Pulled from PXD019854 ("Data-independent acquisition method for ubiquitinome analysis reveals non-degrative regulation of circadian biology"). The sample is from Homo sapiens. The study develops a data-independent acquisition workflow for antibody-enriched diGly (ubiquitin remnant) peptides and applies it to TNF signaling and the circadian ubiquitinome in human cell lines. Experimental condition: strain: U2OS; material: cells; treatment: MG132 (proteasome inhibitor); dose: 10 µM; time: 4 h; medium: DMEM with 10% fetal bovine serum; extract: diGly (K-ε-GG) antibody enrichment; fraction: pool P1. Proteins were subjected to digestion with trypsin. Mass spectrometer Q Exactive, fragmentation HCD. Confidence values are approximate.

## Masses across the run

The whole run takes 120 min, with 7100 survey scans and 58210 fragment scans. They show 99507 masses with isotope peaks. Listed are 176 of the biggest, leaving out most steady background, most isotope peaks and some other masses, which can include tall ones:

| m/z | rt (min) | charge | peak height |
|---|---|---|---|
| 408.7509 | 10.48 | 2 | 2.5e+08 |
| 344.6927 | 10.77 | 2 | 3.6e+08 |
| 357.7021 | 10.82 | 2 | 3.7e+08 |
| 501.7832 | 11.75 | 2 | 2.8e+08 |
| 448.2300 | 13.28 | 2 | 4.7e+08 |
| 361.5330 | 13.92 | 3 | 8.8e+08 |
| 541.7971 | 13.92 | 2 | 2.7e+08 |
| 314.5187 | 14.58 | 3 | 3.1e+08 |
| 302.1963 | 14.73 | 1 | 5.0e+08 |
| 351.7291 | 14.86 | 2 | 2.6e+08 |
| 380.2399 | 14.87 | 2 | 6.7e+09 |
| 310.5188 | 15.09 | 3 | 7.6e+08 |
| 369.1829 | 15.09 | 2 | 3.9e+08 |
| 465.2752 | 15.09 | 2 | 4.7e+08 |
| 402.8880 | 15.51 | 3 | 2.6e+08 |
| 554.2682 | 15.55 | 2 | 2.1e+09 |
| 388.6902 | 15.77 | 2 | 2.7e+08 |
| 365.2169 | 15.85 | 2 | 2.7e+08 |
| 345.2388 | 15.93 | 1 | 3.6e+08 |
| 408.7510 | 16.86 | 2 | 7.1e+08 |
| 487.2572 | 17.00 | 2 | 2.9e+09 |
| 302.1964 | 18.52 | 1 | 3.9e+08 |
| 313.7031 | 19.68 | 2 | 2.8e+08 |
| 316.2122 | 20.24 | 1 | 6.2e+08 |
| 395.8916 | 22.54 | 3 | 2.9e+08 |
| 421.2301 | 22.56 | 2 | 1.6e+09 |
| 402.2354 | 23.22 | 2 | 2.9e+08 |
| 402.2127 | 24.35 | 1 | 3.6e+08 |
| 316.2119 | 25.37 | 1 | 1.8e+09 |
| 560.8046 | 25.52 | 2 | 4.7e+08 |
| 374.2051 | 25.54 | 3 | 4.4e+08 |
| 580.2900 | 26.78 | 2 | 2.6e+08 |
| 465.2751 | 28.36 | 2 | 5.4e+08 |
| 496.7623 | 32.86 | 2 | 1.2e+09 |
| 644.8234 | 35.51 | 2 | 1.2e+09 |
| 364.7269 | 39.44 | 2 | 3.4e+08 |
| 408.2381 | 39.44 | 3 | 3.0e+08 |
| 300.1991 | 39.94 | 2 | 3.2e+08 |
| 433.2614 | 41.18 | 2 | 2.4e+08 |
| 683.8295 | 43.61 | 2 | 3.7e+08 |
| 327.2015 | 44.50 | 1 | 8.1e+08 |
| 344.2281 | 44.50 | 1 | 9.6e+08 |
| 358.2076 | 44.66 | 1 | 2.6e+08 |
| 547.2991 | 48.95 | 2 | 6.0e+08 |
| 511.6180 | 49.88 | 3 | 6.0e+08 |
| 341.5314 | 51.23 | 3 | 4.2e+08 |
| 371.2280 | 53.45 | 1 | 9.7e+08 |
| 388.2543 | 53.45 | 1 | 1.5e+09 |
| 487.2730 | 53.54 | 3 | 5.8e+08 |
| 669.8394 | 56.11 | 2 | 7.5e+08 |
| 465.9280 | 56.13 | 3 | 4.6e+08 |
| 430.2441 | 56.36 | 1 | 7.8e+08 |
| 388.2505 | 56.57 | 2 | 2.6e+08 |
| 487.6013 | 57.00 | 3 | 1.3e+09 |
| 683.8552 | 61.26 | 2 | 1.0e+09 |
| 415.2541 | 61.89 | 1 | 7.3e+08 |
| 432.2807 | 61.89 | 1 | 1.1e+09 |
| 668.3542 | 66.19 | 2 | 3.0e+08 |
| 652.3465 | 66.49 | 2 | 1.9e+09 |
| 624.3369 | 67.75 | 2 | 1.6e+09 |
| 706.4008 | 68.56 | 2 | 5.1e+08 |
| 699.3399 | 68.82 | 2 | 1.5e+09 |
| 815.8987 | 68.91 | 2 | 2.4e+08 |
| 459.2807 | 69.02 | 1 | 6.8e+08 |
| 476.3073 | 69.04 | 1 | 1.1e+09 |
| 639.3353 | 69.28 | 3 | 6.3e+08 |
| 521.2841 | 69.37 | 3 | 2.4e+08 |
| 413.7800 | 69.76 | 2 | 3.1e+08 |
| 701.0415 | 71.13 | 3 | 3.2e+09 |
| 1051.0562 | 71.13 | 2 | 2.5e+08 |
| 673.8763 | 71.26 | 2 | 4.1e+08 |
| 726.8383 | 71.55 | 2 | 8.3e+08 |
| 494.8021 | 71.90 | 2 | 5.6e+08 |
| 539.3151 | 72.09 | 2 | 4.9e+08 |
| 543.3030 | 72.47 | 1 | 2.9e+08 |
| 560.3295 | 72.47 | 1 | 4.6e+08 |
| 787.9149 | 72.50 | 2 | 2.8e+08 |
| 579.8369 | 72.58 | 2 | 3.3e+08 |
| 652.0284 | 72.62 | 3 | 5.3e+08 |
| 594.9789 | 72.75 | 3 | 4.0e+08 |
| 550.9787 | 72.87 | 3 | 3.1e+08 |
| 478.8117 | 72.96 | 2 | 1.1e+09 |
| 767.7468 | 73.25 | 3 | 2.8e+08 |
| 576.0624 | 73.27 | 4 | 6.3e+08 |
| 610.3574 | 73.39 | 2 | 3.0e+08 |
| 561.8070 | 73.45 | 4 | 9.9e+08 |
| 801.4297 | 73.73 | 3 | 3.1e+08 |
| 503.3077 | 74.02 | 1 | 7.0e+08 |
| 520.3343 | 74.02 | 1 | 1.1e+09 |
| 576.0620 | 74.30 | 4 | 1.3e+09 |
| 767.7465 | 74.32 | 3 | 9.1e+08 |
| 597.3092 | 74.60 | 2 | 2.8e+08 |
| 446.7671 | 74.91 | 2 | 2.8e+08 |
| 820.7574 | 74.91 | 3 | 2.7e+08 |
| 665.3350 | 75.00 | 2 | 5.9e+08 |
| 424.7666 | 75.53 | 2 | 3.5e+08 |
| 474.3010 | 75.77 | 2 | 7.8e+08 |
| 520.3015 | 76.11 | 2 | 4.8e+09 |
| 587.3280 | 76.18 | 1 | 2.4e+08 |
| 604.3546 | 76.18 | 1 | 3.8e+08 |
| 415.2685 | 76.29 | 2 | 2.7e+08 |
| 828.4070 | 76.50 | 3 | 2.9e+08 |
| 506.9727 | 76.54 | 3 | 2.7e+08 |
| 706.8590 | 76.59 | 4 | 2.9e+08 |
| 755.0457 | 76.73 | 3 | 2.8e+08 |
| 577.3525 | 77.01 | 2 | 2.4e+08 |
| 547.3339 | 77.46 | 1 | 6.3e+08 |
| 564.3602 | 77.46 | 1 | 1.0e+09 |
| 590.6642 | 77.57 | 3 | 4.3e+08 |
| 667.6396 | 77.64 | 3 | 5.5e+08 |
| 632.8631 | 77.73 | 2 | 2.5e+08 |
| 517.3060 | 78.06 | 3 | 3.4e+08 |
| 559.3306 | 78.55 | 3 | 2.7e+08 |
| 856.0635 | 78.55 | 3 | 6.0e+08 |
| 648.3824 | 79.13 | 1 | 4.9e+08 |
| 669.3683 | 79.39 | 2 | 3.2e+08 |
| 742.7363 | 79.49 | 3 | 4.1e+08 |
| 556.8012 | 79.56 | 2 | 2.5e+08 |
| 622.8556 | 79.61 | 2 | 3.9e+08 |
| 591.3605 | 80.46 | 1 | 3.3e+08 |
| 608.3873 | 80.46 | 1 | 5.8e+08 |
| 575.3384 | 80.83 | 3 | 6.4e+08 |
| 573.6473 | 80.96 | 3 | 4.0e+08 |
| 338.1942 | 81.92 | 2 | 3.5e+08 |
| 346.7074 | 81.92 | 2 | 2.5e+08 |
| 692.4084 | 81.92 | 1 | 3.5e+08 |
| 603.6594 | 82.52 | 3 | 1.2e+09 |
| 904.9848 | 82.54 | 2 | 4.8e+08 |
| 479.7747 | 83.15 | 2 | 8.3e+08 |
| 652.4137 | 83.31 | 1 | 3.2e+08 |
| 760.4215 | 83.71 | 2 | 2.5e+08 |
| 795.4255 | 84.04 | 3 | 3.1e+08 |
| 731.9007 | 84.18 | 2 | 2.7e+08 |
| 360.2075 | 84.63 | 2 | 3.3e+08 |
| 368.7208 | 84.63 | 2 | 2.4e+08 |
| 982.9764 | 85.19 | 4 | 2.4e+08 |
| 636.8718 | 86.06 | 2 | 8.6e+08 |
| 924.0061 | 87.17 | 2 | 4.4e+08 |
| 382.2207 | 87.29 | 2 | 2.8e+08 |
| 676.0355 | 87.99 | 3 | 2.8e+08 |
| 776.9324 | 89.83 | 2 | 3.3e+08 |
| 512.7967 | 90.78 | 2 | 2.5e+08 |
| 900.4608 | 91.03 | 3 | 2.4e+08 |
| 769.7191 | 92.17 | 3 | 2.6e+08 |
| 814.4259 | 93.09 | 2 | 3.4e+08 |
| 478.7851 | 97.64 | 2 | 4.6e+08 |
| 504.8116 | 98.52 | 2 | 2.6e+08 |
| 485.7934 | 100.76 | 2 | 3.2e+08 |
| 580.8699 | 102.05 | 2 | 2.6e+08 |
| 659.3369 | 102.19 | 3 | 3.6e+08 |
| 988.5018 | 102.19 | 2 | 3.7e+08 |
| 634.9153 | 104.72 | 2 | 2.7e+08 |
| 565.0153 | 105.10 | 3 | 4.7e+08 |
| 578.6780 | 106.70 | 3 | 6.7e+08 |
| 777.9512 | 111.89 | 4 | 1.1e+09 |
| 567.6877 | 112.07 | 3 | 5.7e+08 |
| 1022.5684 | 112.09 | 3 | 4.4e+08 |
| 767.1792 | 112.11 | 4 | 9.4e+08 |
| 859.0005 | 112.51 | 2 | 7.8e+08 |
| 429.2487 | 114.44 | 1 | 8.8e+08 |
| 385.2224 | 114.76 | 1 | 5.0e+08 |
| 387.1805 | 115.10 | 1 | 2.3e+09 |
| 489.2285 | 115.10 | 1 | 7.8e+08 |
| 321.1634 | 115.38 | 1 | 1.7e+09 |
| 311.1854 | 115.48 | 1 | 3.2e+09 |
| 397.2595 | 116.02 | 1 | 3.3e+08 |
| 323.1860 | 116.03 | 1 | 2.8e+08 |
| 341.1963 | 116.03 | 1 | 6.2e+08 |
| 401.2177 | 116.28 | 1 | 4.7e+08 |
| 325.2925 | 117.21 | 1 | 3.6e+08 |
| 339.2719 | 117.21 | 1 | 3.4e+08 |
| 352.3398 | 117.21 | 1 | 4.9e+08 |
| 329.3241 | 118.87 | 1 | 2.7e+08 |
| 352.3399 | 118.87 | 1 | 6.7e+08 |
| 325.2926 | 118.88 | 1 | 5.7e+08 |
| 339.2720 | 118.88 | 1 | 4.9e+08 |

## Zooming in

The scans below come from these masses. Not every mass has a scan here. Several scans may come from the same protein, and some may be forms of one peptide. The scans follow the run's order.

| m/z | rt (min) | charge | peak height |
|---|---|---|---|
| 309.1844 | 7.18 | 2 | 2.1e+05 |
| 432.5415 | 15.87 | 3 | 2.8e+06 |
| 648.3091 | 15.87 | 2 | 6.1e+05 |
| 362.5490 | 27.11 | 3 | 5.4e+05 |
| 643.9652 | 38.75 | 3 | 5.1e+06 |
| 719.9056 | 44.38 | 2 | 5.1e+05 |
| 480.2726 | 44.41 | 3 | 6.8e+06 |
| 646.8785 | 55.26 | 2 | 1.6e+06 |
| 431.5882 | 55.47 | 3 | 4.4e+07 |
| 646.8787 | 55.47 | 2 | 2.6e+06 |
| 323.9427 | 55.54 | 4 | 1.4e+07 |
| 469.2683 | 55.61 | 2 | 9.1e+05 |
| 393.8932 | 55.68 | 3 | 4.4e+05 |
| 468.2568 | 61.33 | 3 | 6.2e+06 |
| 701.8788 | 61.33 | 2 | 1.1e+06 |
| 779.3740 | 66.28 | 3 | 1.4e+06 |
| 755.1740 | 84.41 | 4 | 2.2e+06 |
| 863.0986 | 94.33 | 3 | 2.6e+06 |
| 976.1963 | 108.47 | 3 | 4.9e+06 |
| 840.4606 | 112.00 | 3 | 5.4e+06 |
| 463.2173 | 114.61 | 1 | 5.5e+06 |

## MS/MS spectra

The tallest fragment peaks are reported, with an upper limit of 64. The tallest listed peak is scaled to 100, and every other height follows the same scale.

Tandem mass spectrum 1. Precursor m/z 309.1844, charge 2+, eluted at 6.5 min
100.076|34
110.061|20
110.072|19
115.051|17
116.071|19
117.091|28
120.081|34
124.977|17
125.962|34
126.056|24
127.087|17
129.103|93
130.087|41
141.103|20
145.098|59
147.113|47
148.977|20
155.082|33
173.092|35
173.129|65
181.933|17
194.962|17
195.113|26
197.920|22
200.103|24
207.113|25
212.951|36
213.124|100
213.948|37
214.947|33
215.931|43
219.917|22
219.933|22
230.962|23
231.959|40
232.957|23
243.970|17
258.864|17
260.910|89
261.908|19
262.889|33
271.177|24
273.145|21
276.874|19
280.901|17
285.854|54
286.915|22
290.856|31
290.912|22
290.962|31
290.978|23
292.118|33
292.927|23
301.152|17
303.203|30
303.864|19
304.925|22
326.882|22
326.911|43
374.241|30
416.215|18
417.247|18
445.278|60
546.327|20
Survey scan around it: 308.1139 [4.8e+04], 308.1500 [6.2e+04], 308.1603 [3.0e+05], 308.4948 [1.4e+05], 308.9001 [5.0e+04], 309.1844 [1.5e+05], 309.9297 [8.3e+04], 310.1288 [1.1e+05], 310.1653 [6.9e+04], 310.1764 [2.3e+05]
Annotated peaks:
129.103  y1-H2O
130.087  y1-NH3
145.098  a2
147.113  y1
155.082  b2-H2O
173.092  b2
303.203  y3
374.241  y4
445.278  y5
546.327  y6
Leading candidate: ATAAGVK 90%

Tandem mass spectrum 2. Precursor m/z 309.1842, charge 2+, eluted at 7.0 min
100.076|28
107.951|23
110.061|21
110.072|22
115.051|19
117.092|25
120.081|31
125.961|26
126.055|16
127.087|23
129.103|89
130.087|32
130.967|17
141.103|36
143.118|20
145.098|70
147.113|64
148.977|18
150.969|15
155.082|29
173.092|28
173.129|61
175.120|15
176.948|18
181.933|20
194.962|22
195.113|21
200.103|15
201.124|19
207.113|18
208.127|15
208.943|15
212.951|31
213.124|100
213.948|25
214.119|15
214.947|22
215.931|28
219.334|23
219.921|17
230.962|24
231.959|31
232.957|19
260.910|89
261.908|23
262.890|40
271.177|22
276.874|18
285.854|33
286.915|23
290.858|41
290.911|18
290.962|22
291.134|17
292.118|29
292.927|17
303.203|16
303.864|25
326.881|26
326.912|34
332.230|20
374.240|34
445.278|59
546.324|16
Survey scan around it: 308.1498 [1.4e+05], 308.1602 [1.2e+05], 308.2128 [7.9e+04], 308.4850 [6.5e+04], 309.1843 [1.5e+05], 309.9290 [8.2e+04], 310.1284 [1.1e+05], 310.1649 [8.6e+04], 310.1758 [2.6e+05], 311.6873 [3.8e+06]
Same precursor as scan 1. Shared peaks include that scan's b2, y1, y3, y4, y5 and y6.
Annotated peaks:
129.103  y1-H2O
130.087  y1-NH3
145.098  a2
147.113  y1
155.082  b2-H2O
173.092  b2
303.203  y3
374.240  y4
445.278  y5
546.324  y6
Leading candidate: ATAAGVK 90%

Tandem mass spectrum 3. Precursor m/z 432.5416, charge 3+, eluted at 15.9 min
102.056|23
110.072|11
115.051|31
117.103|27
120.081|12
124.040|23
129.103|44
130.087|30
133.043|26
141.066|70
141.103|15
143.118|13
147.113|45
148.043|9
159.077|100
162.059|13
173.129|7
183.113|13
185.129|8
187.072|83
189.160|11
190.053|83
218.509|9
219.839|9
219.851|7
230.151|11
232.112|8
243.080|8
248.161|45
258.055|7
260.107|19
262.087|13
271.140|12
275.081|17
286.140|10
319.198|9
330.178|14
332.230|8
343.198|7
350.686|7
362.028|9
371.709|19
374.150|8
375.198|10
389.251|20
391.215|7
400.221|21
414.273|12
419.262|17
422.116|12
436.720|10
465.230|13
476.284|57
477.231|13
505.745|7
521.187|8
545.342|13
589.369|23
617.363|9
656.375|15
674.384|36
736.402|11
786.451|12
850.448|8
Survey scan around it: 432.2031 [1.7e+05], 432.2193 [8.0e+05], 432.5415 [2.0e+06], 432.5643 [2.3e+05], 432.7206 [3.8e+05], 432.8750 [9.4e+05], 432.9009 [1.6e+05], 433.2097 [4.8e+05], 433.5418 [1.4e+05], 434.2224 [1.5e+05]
Annotated peaks:
102.056  E immonium
129.103  y1-H2O
130.087  y1-NH3
133.043  C(cam) immonium
147.113  y1
159.077  a2
187.072  b2
286.140  b3
374.150  int(VC[Carbamidomethyl]N)
389.251  y2
422.116  int(C[Carbamidomethyl]NM[Oxidation])
476.284  y3
505.745  y7++
521.187  int(VC[Carbamidomethyl]NM[Oxidation])
589.369  y4
736.402  y5
786.451  y6-CH4SO
850.448  y6
Leading candidate: GEVC[Carbamidomethyl]NM[Oxidation]ISK[GG]K 99%

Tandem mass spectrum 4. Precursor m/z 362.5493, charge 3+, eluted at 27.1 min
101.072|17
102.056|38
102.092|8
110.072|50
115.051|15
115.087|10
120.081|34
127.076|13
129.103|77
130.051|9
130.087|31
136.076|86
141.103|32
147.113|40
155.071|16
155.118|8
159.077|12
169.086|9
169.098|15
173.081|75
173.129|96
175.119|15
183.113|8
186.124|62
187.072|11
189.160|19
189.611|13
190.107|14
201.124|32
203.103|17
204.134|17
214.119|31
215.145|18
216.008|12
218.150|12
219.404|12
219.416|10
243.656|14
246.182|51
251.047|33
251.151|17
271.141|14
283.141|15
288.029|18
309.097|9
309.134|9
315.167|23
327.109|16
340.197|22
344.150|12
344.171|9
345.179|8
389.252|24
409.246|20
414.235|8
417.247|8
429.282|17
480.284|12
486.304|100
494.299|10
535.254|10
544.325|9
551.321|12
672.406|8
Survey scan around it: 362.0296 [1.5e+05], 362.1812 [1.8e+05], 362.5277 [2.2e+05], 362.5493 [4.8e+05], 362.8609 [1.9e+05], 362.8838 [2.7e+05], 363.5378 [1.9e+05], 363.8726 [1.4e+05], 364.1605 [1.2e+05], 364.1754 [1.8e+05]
Annotated peaks:
129.103  y1-H2O
130.087  y1-NH3
147.113  y1
173.129  a2
183.113  b2-H2O
201.124  b2
243.656  y3++
315.167  b3
389.252  y2
414.235  b4
486.304  y3
672.406  y5
Leading candidate: TVNVSVPK[GG]K 99%

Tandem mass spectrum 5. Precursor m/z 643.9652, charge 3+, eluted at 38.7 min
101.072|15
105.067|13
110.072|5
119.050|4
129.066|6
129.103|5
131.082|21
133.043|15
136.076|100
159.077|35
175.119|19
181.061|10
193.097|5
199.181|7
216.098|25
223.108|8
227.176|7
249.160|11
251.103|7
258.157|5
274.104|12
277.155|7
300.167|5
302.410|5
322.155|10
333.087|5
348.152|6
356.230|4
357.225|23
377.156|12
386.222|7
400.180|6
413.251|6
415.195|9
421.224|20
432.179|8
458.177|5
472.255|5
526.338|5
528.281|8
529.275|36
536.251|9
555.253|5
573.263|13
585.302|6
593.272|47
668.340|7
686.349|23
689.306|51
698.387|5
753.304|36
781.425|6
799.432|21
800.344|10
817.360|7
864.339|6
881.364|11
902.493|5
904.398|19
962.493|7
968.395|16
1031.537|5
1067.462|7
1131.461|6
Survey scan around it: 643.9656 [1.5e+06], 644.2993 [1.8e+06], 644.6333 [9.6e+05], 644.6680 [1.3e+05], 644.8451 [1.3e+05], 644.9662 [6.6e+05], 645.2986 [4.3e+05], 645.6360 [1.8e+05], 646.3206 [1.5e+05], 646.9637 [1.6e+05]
Annotated peaks:
101.072  Q immonium
131.082  a2
133.043  C(cam) immonium
136.076  Y immonium
159.077  b2
175.119  y1
199.181  int(IL-CO)
216.098  int(SQ)
223.108  int(YS-CO)
227.176  int(IL)
249.160  int(LY-CO)
251.103  int(YS)
258.157  y2-CH4SO
274.104  b3
277.155  int(LY)
300.167  int(GK[GG])
322.155  y2
333.087  int(C[Carbamidomethyl]GD)
356.230  int(K[GG]I)
357.225  y3-CH4SO
377.156  y6++
413.251  int(GK[GG]I)
415.195  int(DGK[GG])
421.224  y3
432.179  y7-H2O++
472.255  y4-CH4SO
526.338  int(GK[GG]IL)
528.281  int(DGK[GG]I)
529.275  y5-CH4SO
536.251  y4
555.253  b5-H2O
573.263  b5
593.272  y5
668.340  b6-H2O
686.349  b6
689.306  b12-NH3++
753.304  y6
781.425  b7-H2O
799.432  b7
817.360  y7-CH4SO
864.339  y7-NH3
881.364  y7
904.398  y8-CH4SO
962.493  b8
968.395  y8
1067.462  y9-CH4SO
1131.461  y9
Leading candidate: TGDGK[GG]ILYSQC[Carbamidomethyl]GDVM[Oxidation]R 99%

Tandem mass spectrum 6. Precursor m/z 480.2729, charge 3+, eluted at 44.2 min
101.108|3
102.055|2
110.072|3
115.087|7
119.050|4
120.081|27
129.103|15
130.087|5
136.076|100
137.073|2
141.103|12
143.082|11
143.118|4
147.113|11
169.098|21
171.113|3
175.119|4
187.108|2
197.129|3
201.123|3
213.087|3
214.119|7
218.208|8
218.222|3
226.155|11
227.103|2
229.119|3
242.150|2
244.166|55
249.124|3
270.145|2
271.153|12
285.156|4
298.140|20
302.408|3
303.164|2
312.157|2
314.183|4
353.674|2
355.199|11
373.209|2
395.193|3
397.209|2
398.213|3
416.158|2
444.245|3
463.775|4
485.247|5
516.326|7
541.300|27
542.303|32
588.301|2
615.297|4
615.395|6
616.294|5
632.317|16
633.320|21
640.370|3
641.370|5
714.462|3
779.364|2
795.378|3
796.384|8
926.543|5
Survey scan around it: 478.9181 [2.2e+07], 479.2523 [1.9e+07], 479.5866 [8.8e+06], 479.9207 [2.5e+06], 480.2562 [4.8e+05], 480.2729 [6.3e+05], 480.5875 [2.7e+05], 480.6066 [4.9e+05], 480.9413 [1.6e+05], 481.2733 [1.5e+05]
Annotated peaks:
102.055  E immonium
115.087  a2
143.082  b2
175.119  y1
214.119  b3
285.156  b4
463.775  y7++
516.326  y3
615.395  y4
714.462  y5
926.543  y7
Leading candidate: AAAAVEPDVVVK[GG]R 90%

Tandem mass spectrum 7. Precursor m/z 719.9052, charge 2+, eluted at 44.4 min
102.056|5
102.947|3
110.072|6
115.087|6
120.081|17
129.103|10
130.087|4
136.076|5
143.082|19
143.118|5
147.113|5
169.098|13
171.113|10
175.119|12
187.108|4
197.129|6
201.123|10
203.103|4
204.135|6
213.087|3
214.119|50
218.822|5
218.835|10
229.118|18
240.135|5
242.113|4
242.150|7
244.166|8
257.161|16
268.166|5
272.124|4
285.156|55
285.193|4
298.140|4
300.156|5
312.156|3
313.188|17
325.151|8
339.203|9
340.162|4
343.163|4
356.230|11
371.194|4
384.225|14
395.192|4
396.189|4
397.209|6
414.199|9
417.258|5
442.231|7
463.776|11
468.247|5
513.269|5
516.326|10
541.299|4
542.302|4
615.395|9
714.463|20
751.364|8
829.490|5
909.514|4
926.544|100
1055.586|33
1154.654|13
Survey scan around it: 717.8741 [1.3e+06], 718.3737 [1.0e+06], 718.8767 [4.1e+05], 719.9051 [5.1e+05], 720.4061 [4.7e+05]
The same neutral mass as scan 6, at another charge and at about the same time. Recurring here: that scan's b3, b4, y1, y3, y4, y5, y7 and y7++.
Annotated peaks:
102.056  E immonium
115.087  a2
143.082  b2
143.118  int(AV-CO)
171.113  int(AV)
175.119  y1
201.123  int(VE-CO)
213.087  int(PD)
214.119  b3
229.118  int(VE)
242.150  int(AAV)
257.161  a4
285.156  b4
300.156  int(AVE)
312.156  int(PDV)
313.188  int(AAAV)
356.230  a5
371.194  int(AAVE)
384.225  b5
397.209  int(AVEP)
417.258  y2
463.776  y7++
513.269  b6
516.326  y3
615.395  y4
714.463  y5
829.490  y6
909.514  y7-NH3
926.544  y7
1055.586  y8
1154.654  y9
Leading candidate: AAAAVEPDVVVK[GG]R 99%

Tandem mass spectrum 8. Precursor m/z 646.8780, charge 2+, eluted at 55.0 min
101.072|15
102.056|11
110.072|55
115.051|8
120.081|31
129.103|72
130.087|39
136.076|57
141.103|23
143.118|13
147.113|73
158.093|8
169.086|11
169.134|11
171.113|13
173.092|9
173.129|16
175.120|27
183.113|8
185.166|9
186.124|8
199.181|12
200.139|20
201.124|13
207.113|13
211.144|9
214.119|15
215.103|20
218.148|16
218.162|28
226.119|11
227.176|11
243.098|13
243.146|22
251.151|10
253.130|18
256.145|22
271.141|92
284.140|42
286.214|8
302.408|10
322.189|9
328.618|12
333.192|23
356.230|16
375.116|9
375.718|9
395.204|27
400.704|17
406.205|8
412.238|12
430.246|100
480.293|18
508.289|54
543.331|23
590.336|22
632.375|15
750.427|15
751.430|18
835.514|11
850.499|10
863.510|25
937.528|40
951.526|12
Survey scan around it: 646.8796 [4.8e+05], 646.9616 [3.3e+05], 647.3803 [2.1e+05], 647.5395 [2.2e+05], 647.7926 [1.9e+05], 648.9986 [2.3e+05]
Annotated peaks:
110.072  H immonium
129.103  y1-H2O
130.087  y1-NH3
147.113  y1
322.189  int(AHL)
333.192  y2
356.230  b2
375.718  b6++
395.204  int(SVAH)
412.238  y3-H2O
430.246  y3
543.331  y4
590.336  y9++
750.427  b6
751.430  y6
835.514  a7
850.499  y7
863.510  b7
937.528  y8
Leading candidate: LK[GG]SVAHLPWK 99%

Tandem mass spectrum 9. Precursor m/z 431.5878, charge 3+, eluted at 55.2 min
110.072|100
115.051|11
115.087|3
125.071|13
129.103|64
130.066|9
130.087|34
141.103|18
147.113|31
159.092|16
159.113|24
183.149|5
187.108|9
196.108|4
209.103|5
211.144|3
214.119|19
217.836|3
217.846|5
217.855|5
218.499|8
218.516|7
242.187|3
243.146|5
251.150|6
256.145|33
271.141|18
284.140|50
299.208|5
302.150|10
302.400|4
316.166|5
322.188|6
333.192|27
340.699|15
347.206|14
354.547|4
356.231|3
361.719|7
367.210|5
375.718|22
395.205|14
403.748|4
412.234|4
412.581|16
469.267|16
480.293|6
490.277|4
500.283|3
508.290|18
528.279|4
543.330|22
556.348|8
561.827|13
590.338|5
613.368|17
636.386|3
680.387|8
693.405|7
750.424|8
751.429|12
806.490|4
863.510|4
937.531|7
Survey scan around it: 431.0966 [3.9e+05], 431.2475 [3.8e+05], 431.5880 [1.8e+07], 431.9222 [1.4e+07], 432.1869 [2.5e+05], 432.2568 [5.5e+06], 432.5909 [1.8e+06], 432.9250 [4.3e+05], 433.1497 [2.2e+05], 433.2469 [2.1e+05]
Same neutral mass as scan 8, in a different charge state and at about the same time. Shared peaks include that scan's b6++, b7, y1, y2, y4, y6, y8 and y9++.
Annotated peaks:
110.072  H immonium
129.103  y1-H2O
130.087  y1-NH3
147.113  y1
159.092  W immonium
159.113  int(SV-CO)
183.149  int(LP-CO)
187.108  int(SV)
209.103  int(AH)
211.144  int(LP)
251.150  int(HL)
256.145  int(PW-CO)
284.140  int(PW)
316.166  y2-NH3
322.188  int(AHL)
333.192  y2
340.699  y5++
356.231  b2
367.210  b6-NH3++
375.718  b6++
395.205  int(SVAH)
412.234  y3-H2O
469.267  y8++
500.283  int(K[GG]SVA)
543.330  y4
590.338  y9++
613.368  b5
680.387  y5
750.424  b6
751.429  y6
863.510  b7
937.531  y8
Leading candidate: LK[GG]SVAHLPWK 99%

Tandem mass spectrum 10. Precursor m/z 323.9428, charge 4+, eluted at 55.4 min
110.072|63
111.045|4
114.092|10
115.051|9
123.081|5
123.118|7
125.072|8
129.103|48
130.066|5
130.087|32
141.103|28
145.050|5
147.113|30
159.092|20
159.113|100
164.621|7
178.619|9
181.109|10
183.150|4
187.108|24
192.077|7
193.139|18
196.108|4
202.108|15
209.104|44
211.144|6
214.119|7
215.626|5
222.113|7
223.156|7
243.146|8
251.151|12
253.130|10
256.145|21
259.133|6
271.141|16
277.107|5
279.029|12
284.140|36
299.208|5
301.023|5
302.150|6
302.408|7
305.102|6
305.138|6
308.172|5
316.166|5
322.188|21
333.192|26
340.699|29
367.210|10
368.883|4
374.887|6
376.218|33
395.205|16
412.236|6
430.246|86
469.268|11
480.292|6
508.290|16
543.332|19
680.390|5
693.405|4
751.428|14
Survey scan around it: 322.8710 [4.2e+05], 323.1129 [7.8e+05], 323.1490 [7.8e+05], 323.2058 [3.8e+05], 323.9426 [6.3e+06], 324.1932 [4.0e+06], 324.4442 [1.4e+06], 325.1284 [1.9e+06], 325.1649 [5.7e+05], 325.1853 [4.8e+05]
Same neutral mass as scan 9, at another charge and at about the same time. Recurring here: scan 9's y1, y2, y4, y5, y5++, y6 and y8++.
Annotated peaks:
110.072  H immonium
129.103  y1-H2O
130.087  y1-NH3
147.113  y1
159.092  W immonium
178.619  b2++
215.626  y3++
308.172  int(VAH)
316.166  y2-NH3
322.188  int(AHL)
333.192  y2
340.699  y5++
376.218  y6++
395.205  int(SVAH)
412.236  y3-H2O
430.246  y3
469.268  y8++
543.332  y4
680.390  y5
751.428  y6
Leading candidate: LK[GG]SVAHLPWK 99%

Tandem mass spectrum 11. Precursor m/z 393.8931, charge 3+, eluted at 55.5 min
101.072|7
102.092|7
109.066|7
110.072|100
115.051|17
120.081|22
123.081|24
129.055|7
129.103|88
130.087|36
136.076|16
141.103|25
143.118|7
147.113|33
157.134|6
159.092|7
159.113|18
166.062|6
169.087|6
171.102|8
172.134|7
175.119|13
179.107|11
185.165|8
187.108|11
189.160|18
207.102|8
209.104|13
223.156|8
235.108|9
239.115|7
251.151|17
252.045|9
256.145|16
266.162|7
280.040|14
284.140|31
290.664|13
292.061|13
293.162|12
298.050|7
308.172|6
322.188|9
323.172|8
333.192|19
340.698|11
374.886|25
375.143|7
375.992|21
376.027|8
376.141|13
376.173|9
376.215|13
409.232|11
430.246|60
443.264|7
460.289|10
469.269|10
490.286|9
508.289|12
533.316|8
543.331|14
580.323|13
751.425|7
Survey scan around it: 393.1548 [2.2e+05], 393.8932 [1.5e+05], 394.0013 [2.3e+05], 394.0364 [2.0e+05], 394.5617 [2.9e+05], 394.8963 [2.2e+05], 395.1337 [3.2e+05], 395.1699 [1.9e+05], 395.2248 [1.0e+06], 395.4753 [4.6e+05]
Relative to scan 8, the neutral mass is about 113.08 Da lighter. Recurring here: scan 8's y1, y2, y3, y4 and y6.
Annotated peaks:
110.072  H immonium
129.103  y1-H2O
130.087  y1-NH3
147.113  y1
159.092  W immonium
308.172  int(VAH)
322.188  int(AHL)
333.192  y2
340.698  y5++
376.215  y6++
430.246  y3
469.269  y8++
543.331  y4
751.425  y6
Leading candidate: K[GG]SVAHLPWK 99%

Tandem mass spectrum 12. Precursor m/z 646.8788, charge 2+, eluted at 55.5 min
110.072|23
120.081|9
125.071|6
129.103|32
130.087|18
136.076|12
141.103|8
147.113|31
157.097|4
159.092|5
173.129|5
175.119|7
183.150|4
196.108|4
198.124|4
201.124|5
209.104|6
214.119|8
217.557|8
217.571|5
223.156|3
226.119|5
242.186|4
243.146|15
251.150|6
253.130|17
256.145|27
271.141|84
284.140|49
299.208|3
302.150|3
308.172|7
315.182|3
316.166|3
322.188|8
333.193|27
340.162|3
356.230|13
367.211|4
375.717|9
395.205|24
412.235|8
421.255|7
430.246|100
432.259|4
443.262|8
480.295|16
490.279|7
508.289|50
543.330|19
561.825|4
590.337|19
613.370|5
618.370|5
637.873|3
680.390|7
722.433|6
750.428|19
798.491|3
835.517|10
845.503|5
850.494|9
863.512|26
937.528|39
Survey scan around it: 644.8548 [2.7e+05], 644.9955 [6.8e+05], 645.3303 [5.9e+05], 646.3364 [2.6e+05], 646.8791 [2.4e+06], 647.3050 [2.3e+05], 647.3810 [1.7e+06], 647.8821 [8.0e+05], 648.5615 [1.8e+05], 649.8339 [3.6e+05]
The same neutral mass as scan 10, at another charge and at about the same time. Recurring here: scan 10's y1, y2, y3, y4 and y5.
Annotated peaks:
110.072  H immonium
129.103  y1-H2O
130.087  y1-NH3
147.113  y1
159.092  W immonium
209.104  int(AH)
223.156  int(HL-CO)
251.150  int(HL)
256.145  int(PW-CO)
284.140  int(PW)
308.172  int(VAH)
315.182  y2-H2O
316.166  y2-NH3
322.188  int(AHL)
333.193  y2
356.230  b2
375.717  b6++
395.205  int(SVAH)
412.235  y3-H2O
421.255  int(VAHL)
430.246  y3
432.259  b7++
443.262  b3
543.330  y4
590.337  y9++
613.370  b5
637.873  prec-H2O++
680.390  y5
722.433  a6
750.428  b6
835.517  a7
845.503  b7-H2O
850.494  y7
863.512  b7
937.528  y8
Leading candidate: LK[GG]SVAHLPWK 99%

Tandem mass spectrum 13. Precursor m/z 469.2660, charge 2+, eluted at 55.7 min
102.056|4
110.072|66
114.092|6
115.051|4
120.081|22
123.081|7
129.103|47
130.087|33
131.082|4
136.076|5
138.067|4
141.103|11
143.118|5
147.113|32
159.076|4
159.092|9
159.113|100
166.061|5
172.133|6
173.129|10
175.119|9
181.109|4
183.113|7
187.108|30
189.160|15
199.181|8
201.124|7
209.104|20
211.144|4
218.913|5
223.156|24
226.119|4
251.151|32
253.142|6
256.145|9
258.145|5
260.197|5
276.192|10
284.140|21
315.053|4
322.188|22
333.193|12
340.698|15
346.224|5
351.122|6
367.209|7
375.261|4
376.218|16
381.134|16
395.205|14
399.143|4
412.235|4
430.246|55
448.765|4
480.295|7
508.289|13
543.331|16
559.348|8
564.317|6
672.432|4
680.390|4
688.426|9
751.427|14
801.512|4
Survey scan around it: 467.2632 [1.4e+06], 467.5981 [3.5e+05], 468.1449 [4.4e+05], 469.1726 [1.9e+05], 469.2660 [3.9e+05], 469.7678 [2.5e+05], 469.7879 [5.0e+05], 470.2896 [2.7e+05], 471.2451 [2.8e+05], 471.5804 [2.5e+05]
Compared with scan 11, this peptide measures about 242.14 Da lighter. Recurring here: that scan's y1, y2, y3, y4, y5++, y6 and y6++.
Annotated peaks:
110.072  H immonium
129.103  y1-H2O
130.087  y1-NH3
147.113  y1
159.092  W immonium
159.113  a2
181.109  int(AH-CO)
187.108  b2
209.104  int(AH)
211.144  int(LP)
223.156  int(HL-CO)
251.151  int(HL)
256.145  int(PW-CO)
258.145  b3
284.140  int(PW)
322.188  int(AHL)
333.193  y2
340.698  y5++
367.209  a4
376.218  y6++
395.205  b4
412.235  y3-H2O
430.246  y3
480.295  a5
508.289  b5
543.331  y4
680.390  y5
751.427  y6
Leading candidate: SVAHLPWK 99%

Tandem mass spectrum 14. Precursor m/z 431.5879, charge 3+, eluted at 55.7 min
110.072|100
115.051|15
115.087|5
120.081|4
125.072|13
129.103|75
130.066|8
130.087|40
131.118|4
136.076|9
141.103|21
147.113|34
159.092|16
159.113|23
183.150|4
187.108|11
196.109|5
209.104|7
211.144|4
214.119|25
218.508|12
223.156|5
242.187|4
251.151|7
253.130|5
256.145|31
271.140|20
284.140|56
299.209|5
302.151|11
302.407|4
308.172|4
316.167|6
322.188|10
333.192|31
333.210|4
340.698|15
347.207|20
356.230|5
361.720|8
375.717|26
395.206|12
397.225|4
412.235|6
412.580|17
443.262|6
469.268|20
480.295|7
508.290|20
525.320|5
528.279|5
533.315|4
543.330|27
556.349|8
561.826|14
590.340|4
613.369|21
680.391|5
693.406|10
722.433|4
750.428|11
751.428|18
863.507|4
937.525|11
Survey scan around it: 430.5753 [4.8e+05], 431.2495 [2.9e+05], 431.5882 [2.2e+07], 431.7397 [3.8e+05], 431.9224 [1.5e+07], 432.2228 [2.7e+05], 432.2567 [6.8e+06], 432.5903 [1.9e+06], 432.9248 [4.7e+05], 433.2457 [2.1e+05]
The same neutral mass as scan 10, at another charge and at about the same time. The peaks in common include that scan's y1, y2, y4, y5, y5++, y6 and y8++.
Annotated peaks:
110.072  H immonium
129.103  y1-H2O
130.087  y1-NH3
147.113  y1
159.092  W immonium
159.113  int(SV-CO)
183.150  int(LP-CO)
187.108  int(SV)
209.104  int(AH)
211.144  int(LP)
223.156  int(HL-CO)
251.151  int(HL)
256.145  int(PW-CO)
284.140  int(PW)
308.172  int(VAH)
316.167  y2-NH3
322.188  int(AHL)
333.192  y2
340.698  y5++
356.230  b2
375.717  b6++
395.206  int(SVAH)
397.225  int(LPW)
412.235  y3-H2O
443.262  b3
469.268  y8++
525.320  y4-H2O
543.330  y4
590.340  y9++
613.369  b5
680.391  y5
722.433  a6
750.428  b6
751.428  y6
863.507  b7
937.525  y8
Leading candidate: LK[GG]SVAHLPWK 99%

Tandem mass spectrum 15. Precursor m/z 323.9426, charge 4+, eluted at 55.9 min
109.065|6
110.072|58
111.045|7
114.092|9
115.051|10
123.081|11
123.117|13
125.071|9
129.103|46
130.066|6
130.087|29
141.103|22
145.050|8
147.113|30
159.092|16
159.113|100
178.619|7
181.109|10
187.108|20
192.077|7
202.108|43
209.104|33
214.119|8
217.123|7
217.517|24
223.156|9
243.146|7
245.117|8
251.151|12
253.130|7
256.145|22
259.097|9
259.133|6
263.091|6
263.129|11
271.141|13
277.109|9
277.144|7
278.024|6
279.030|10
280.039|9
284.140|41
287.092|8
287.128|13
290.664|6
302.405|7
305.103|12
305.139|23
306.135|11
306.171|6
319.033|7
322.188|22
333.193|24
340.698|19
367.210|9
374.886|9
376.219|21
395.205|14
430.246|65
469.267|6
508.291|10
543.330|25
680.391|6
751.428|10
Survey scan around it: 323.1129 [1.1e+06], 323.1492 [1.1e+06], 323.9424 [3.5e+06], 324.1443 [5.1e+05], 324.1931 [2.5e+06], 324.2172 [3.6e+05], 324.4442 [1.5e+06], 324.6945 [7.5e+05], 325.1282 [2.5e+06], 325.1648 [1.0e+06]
Same neutral mass as scan 8, in a different charge state. Shared peaks include that scan's y1, y2, y3, y4 and y6.
Annotated peaks:
110.072  H immonium
129.103  y1-H2O
130.087  y1-NH3
147.113  y1
159.092  W immonium
178.619  b2++
322.188  int(AHL)
333.193  y2
340.698  y5++
376.219  y6++
395.205  int(SVAH)
430.246  y3
469.267  y8++
543.330  y4
680.391  y5
751.428  y6
Leading candidate: LK[GG]SVAHLPWK 99%

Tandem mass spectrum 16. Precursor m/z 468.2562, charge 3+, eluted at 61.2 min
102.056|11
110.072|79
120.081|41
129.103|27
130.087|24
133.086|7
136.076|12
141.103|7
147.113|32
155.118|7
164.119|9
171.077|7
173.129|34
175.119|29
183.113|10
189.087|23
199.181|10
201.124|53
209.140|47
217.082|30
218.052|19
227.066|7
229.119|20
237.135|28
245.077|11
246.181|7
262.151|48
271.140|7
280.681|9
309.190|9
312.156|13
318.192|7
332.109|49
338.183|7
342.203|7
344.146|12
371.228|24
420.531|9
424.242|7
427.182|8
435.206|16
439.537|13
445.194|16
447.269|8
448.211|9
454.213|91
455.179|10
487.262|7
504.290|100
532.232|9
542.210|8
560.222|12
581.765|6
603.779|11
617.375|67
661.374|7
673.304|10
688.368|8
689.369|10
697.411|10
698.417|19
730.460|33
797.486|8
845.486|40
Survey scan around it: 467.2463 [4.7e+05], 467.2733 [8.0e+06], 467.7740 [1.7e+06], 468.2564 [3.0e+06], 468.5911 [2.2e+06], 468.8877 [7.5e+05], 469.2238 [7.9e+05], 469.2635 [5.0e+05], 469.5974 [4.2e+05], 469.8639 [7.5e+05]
Annotated peaks:
102.056  E immonium
173.129  a2
175.119  y1
183.113  b2-H2O
201.124  b2
262.151  y2
309.190  y4++
312.156  b3-H2O
332.109  int(SED)
342.203  int(IDL)
344.146  int(DID)
427.182  b4-H2O
445.194  b4
487.262  y3-NH3
504.290  y3
617.375  y4
673.304  b6
730.460  y5
845.486  y6
Leading candidate: LSEDIDLLK[GG]SR 99%

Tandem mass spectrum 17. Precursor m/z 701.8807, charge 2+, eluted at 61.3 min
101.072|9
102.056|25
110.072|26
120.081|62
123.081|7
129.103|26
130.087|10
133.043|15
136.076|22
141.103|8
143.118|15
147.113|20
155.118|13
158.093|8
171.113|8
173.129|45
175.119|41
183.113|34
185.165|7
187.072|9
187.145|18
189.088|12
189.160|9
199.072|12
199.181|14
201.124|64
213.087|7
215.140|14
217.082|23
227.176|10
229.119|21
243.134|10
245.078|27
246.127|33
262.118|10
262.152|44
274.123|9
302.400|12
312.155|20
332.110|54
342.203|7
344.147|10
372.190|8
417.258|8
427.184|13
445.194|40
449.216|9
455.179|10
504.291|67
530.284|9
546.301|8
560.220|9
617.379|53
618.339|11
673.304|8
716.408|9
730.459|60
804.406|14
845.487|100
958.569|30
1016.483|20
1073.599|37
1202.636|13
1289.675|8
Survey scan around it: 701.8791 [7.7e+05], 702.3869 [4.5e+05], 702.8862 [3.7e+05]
The same neutral mass as scan 16, in a different charge state and at about the same time. The peaks in common include scan 16's b4, b6, y1, y2, y3, y4, y5 and y6.
Annotated peaks:
102.056  E immonium
158.093  y1-NH3
173.129  a2
175.119  y1
183.113  b2-H2O
189.088  int(SE-CO)
199.072  int(SE-H2O)
199.181  int(LL-CO)
201.124  b2
217.082  int(SE)
227.176  int(LL)
229.119  int(DI)
245.078  int(ED)
262.152  y2
312.155  b3-H2O
332.110  int(SED)
342.203  int(IDL)
344.147  int(DID)
427.184  b4-H2O
445.194  b4
504.291  y3
617.379  y4
673.304  b6
730.459  y5
845.487  y6
958.569  y7
1073.599  y8
1202.636  y9
1289.675  y10
Leading candidate: LSEDIDLLK[GG]SR 99%

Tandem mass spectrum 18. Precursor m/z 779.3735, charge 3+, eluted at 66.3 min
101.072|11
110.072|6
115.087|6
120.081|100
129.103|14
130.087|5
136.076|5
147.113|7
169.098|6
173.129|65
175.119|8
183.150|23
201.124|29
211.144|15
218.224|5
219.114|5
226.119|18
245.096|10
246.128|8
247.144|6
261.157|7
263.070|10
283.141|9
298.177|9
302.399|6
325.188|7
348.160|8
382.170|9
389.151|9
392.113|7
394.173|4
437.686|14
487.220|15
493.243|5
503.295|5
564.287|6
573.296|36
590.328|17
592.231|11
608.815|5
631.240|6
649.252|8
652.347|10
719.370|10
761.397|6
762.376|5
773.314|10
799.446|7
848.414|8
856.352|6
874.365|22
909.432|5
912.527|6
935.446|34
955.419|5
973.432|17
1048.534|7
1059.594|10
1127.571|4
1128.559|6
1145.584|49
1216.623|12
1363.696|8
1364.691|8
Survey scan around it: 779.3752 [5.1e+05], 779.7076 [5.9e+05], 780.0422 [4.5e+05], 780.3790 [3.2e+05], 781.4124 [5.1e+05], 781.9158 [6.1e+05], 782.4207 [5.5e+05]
Annotated peaks:
101.072  Q immonium
120.081  F immonium
129.103  y1-H2O
130.087  y1-NH3
147.113  y1
169.098  int(AP)
173.129  a2
183.150  int(PL-CO)
201.124  b2
211.144  int(PL)
219.114  int(FA)
226.119  int(PQ)
247.144  int(VF)
261.157  y2
263.070  int(M[Oxidation]D)
283.141  int(GPQ)
298.177  int(PLS)
325.188  int(PQV)
348.160  b3
392.113  int(M[Oxidation]DE)
503.295  y3
564.287  y9-H2O++
573.296  y9++
590.328  y4
592.231  b5
608.815  y10++
631.240  b6-H2O
649.252  b6
719.370  y5
848.414  y6
856.352  b8-H2O
874.365  b8
909.432  b9-CH4SO
935.446  y7
955.419  b9-H2O
973.432  b9
1048.534  y8
1127.571  y9-H2O
1128.559  y9-NH3
1145.584  y9
1216.623  y10
1363.696  y11
1364.691  y11 M+1
Leading candidate: TVM[Oxidation]DEGPQVFAPLSEESK[GG]NK 99%

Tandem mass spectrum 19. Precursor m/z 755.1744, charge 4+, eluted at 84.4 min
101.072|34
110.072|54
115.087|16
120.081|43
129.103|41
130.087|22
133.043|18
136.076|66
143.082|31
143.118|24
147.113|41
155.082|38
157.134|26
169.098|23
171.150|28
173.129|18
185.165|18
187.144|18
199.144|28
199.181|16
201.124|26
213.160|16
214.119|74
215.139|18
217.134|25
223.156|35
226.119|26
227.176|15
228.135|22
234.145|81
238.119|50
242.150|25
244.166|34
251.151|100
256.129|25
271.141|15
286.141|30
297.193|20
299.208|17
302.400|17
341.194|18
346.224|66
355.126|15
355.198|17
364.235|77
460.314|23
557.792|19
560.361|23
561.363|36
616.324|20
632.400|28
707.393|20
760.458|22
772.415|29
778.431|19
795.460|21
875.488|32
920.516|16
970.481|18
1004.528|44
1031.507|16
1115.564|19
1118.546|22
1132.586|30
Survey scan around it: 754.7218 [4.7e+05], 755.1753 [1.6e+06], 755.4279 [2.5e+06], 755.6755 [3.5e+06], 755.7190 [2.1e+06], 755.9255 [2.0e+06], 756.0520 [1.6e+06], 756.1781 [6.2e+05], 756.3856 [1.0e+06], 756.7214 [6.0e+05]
Annotated peaks:
101.072  Q immonium
110.072  H immonium
129.103  y1-H2O
130.087  y1-NH3
147.113  y1
155.082  int(PG)
171.150  int(VV-CO)
173.129  int(LS-CO)
185.165  int(VL-CO)
187.144  int(TL-CO)
199.144  int(VV)
199.181  int(LL-CO)
201.124  int(LS)
213.160  int(VL)
215.139  int(TL)
223.156  a2
227.176  int(LL)
234.145  y2
238.119  int(PGT-H2O)
242.150  int(LQ)
251.151  b2
256.129  int(PGT)
346.224  b3-H2O
355.198  int(LSPG)
364.235  b3
460.314  y4
557.792  y10-H2O++
560.361  b5
561.363  y5
632.400  y6
707.393  b6
760.458  y7
778.431  b7
875.488  y8
1004.528  y9
1115.564  y10-NH3
1132.586  y10
Leading candidate: HLLPVM[Oxidation]AK[GG]VVVLSPGTLQEDQATLLSK 99%

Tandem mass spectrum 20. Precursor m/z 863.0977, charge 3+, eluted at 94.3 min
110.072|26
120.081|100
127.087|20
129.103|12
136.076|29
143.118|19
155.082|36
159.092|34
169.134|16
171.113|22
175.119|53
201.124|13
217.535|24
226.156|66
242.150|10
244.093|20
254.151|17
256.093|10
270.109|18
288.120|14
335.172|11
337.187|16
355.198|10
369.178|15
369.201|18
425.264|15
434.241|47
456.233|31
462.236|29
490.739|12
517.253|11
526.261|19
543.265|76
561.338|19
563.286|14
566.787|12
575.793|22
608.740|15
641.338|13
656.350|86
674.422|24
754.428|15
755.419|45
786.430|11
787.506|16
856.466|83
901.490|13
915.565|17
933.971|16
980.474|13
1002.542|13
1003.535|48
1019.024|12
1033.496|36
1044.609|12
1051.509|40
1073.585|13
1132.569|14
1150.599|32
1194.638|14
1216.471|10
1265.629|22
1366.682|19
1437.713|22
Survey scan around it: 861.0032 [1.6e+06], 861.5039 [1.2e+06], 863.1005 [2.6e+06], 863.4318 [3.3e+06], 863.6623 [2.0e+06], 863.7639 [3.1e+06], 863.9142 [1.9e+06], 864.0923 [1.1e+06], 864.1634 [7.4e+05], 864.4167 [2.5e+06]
Annotated peaks:
110.072  H immonium
120.081  F immonium
127.087  int(PG-CO)
143.118  int(AV-CO)
155.082  int(PG)
171.113  int(AV)
175.119  y1
201.124  int(VT)
242.150  int(AVA)
244.093  int(DGA)
254.151  int(GPV)
270.109  int(ATD-H2O)
288.120  int(ATD)
355.198  int(GPVT)
369.201  y3
456.233  y4
462.236  b5-NH3
543.265  y5
563.286  b6-NH3
656.350  y6
755.419  y7
856.466  y8
980.474  b10
1003.535  y9
1033.496  b11-H2O
1051.509  b11
1132.569  b12-H2O
1150.599  y10
1265.629  y11
1366.682  y12
Leading candidate: QPGPVTEVDGAVATDFFTVLSSGHR 99%

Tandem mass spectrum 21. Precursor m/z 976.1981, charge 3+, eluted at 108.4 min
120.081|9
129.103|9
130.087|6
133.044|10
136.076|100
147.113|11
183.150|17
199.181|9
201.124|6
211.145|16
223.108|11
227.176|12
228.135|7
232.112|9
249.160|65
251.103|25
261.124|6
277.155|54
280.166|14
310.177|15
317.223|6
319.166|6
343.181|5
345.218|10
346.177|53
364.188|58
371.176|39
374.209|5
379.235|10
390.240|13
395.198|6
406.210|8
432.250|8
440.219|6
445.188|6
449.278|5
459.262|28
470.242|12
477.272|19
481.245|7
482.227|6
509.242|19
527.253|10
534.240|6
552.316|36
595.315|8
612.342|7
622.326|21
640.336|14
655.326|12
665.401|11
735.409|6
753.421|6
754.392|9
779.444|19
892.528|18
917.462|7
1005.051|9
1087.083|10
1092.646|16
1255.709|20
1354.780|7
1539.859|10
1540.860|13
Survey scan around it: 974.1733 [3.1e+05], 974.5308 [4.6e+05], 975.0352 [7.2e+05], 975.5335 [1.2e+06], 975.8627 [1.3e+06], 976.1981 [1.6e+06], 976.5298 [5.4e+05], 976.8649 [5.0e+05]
Annotated peaks:
129.103  y1-H2O
130.087  y1-NH3
133.044  C(cam) immonium
136.076  Y immonium
147.113  y1
183.150  int(PL-CO)
199.181  int(LL-CO)
201.124  int(LS)
211.145  int(PL)
223.108  int(SY-CO)
227.176  int(LL)
228.135  int(LN)
249.160  a2
251.103  int(SY)
261.124  int(YP)
277.155  b2
310.177  y2
346.177  b3-H2O
364.188  b3
371.176  int(PLC[Carbamidomethyl])
374.209  int(LYP)
390.240  int(YLL)
406.210  int(K[GG]Y)
470.242  int(PLC[Carbamidomethyl]V)
477.272  int(LSYL)
509.242  b4-H2O
527.253  b4
534.240  int(YPLC[Carbamidomethyl])
552.316  y3
612.342  a5
622.326  b5-H2O
640.336  b5
665.401  y4
735.409  b6-H2O
753.421  b6
779.444  y5
892.528  y6
1005.051  y17++
1092.646  y8
1255.709  y9
1354.780  y10
1539.859  y13
1540.860  y13 M+1
Leading candidate: YLSYLLYPLC[Carbamidomethyl]VGGAVYSLLNIK[GG]YK with an M+2 precursor 99%

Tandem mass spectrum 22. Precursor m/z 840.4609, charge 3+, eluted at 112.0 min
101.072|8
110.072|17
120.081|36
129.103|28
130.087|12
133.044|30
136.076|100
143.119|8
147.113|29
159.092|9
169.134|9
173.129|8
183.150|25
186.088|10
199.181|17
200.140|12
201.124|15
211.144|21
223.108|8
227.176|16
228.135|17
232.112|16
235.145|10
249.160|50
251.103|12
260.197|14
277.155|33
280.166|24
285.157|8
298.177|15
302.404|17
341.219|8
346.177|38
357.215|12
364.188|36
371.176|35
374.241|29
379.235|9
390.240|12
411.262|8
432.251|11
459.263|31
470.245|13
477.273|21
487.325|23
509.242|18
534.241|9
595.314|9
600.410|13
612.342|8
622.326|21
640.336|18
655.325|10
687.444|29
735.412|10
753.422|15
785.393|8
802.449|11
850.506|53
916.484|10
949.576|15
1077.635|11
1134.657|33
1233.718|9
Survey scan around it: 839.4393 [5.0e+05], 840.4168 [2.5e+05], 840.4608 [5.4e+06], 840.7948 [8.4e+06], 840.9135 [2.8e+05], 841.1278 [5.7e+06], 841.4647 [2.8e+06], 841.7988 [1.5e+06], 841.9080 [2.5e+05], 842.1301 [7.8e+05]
Annotated peaks:
129.103  y1-H2O
130.087  y1-NH3
133.044  C(cam) immonium
136.076  Y immonium
147.113  y1
173.129  int(LS-CO)
183.150  int(PL-CO)
186.088  int(GGA)
199.181  int(LL-CO)
200.140  int(LN-CO)
201.124  int(LS)
211.144  int(PL)
223.108  int(SY-CO)
227.176  int(LL)
228.135  int(LN)
249.160  a2
251.103  int(SY)
260.197  y2
277.155  b2
285.157  int(VGGA)
341.219  int(LLN)
346.177  b3-H2O
357.215  y3-NH3
364.188  b3
371.176  int(PLC[Carbamidomethyl])
374.241  y3
390.240  int(YLL)
470.245  int(PLC[Carbamidomethyl]V)
477.273  int(LSYL)
487.325  y4
509.242  b4-H2O
534.241  int(YPLC[Carbamidomethyl])
600.410  y5
612.342  a5
622.326  b5-H2O
640.336  b5
687.444  y6
735.412  b6-H2O
753.422  b6
802.449  y15++
850.506  y7
916.484  b7
949.576  y8
1077.635  y10
1134.657  y11
1233.718  y12
Leading candidate: YLSYLLYPLC[Carbamidomethyl]VGGAVYSLLNIK 99%

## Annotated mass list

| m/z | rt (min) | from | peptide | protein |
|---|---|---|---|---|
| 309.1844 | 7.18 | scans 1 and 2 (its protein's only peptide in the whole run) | ATAAGVK | PSMA6 (rests on one peptide) |
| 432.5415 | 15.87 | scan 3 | GEVC[Carbamidomethyl]NM[Oxidation]ISK[GG]K | ZW10 |
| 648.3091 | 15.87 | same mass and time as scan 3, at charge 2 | GEVC[Carbamidomethyl]NM[Oxidation]ISK[GG]K | ZW10 |
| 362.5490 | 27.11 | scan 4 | TVNVSVPK[GG]K | CLPTM1L |
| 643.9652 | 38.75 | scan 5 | TGDGK[GG]ILYSQC[Carbamidomethyl]GDVM[Oxidation]R | MYL6 |
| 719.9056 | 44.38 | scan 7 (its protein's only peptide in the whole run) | AAAAVEPDVVVK[GG]R | SELENOS (rests on one peptide) |
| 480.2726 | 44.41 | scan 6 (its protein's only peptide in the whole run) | AAAAVEPDVVVK[GG]R | SELENOS (rests on one peptide) |
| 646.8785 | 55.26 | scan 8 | LK[GG]SVAHLPWK | CLPTM1L |
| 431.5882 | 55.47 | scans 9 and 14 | LK[GG]SVAHLPWK | CLPTM1L |
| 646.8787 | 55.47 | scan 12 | LK[GG]SVAHLPWK | CLPTM1L |
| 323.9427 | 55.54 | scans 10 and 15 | LK[GG]SVAHLPWK | CLPTM1L |
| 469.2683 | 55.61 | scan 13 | SVAHLPWK | CLPTM1L |
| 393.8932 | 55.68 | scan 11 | K[GG]SVAHLPWK | CLPTM1L |
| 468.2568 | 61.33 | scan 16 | LSEDIDLLK[GG]SR | ZW10 |
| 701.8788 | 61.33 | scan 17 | LSEDIDLLK[GG]SR | ZW10 |
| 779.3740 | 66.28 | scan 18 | TVM[Oxidation]DEGPQVFAPLSEESK[GG]NK | ZW10 |
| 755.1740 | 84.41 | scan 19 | HLLPVM[Oxidation]AK[GG]VVVLSPGTLQEDQATLLSK | AP5Z1 |
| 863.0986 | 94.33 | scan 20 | QPGPVTEVDGAVATDFFTVLSSGHR | AP5Z1 |
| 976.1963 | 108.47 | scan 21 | YLSYLLYPLC[Carbamidomethyl]VGGAVYSLLNIK[GG]YK with an M+2 precursor | CLPTM1L |
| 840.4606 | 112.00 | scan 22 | YLSYLLYPLC[Carbamidomethyl]VGGAVYSLLNIK | CLPTM1L |
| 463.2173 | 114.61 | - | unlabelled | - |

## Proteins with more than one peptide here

- Scans 3, 16, 17 and 18: 3 peptides of Centromere/kinetochore protein zw10 homolog (ZW10, O43264). These scans cover residues 36-45, 66-76 and 688-707 of its 779 residues.
- Scans 4, 8, 9, 10, 11, 12, 13, 14, 15, 21 and 22: 6 peptides of Lipid scramblase CLPTM1L (CLPTM1L, Q96KA5). These scans cover residues 89-97, 403-426 and 458-467 of its 538 residues.
- Scans 19 and 20: 2 peptides of AP-5 complex subunit zeta-1 (AP5Z1, O43299). These scans cover residues 152-178 and 207-231 of its 807 residues.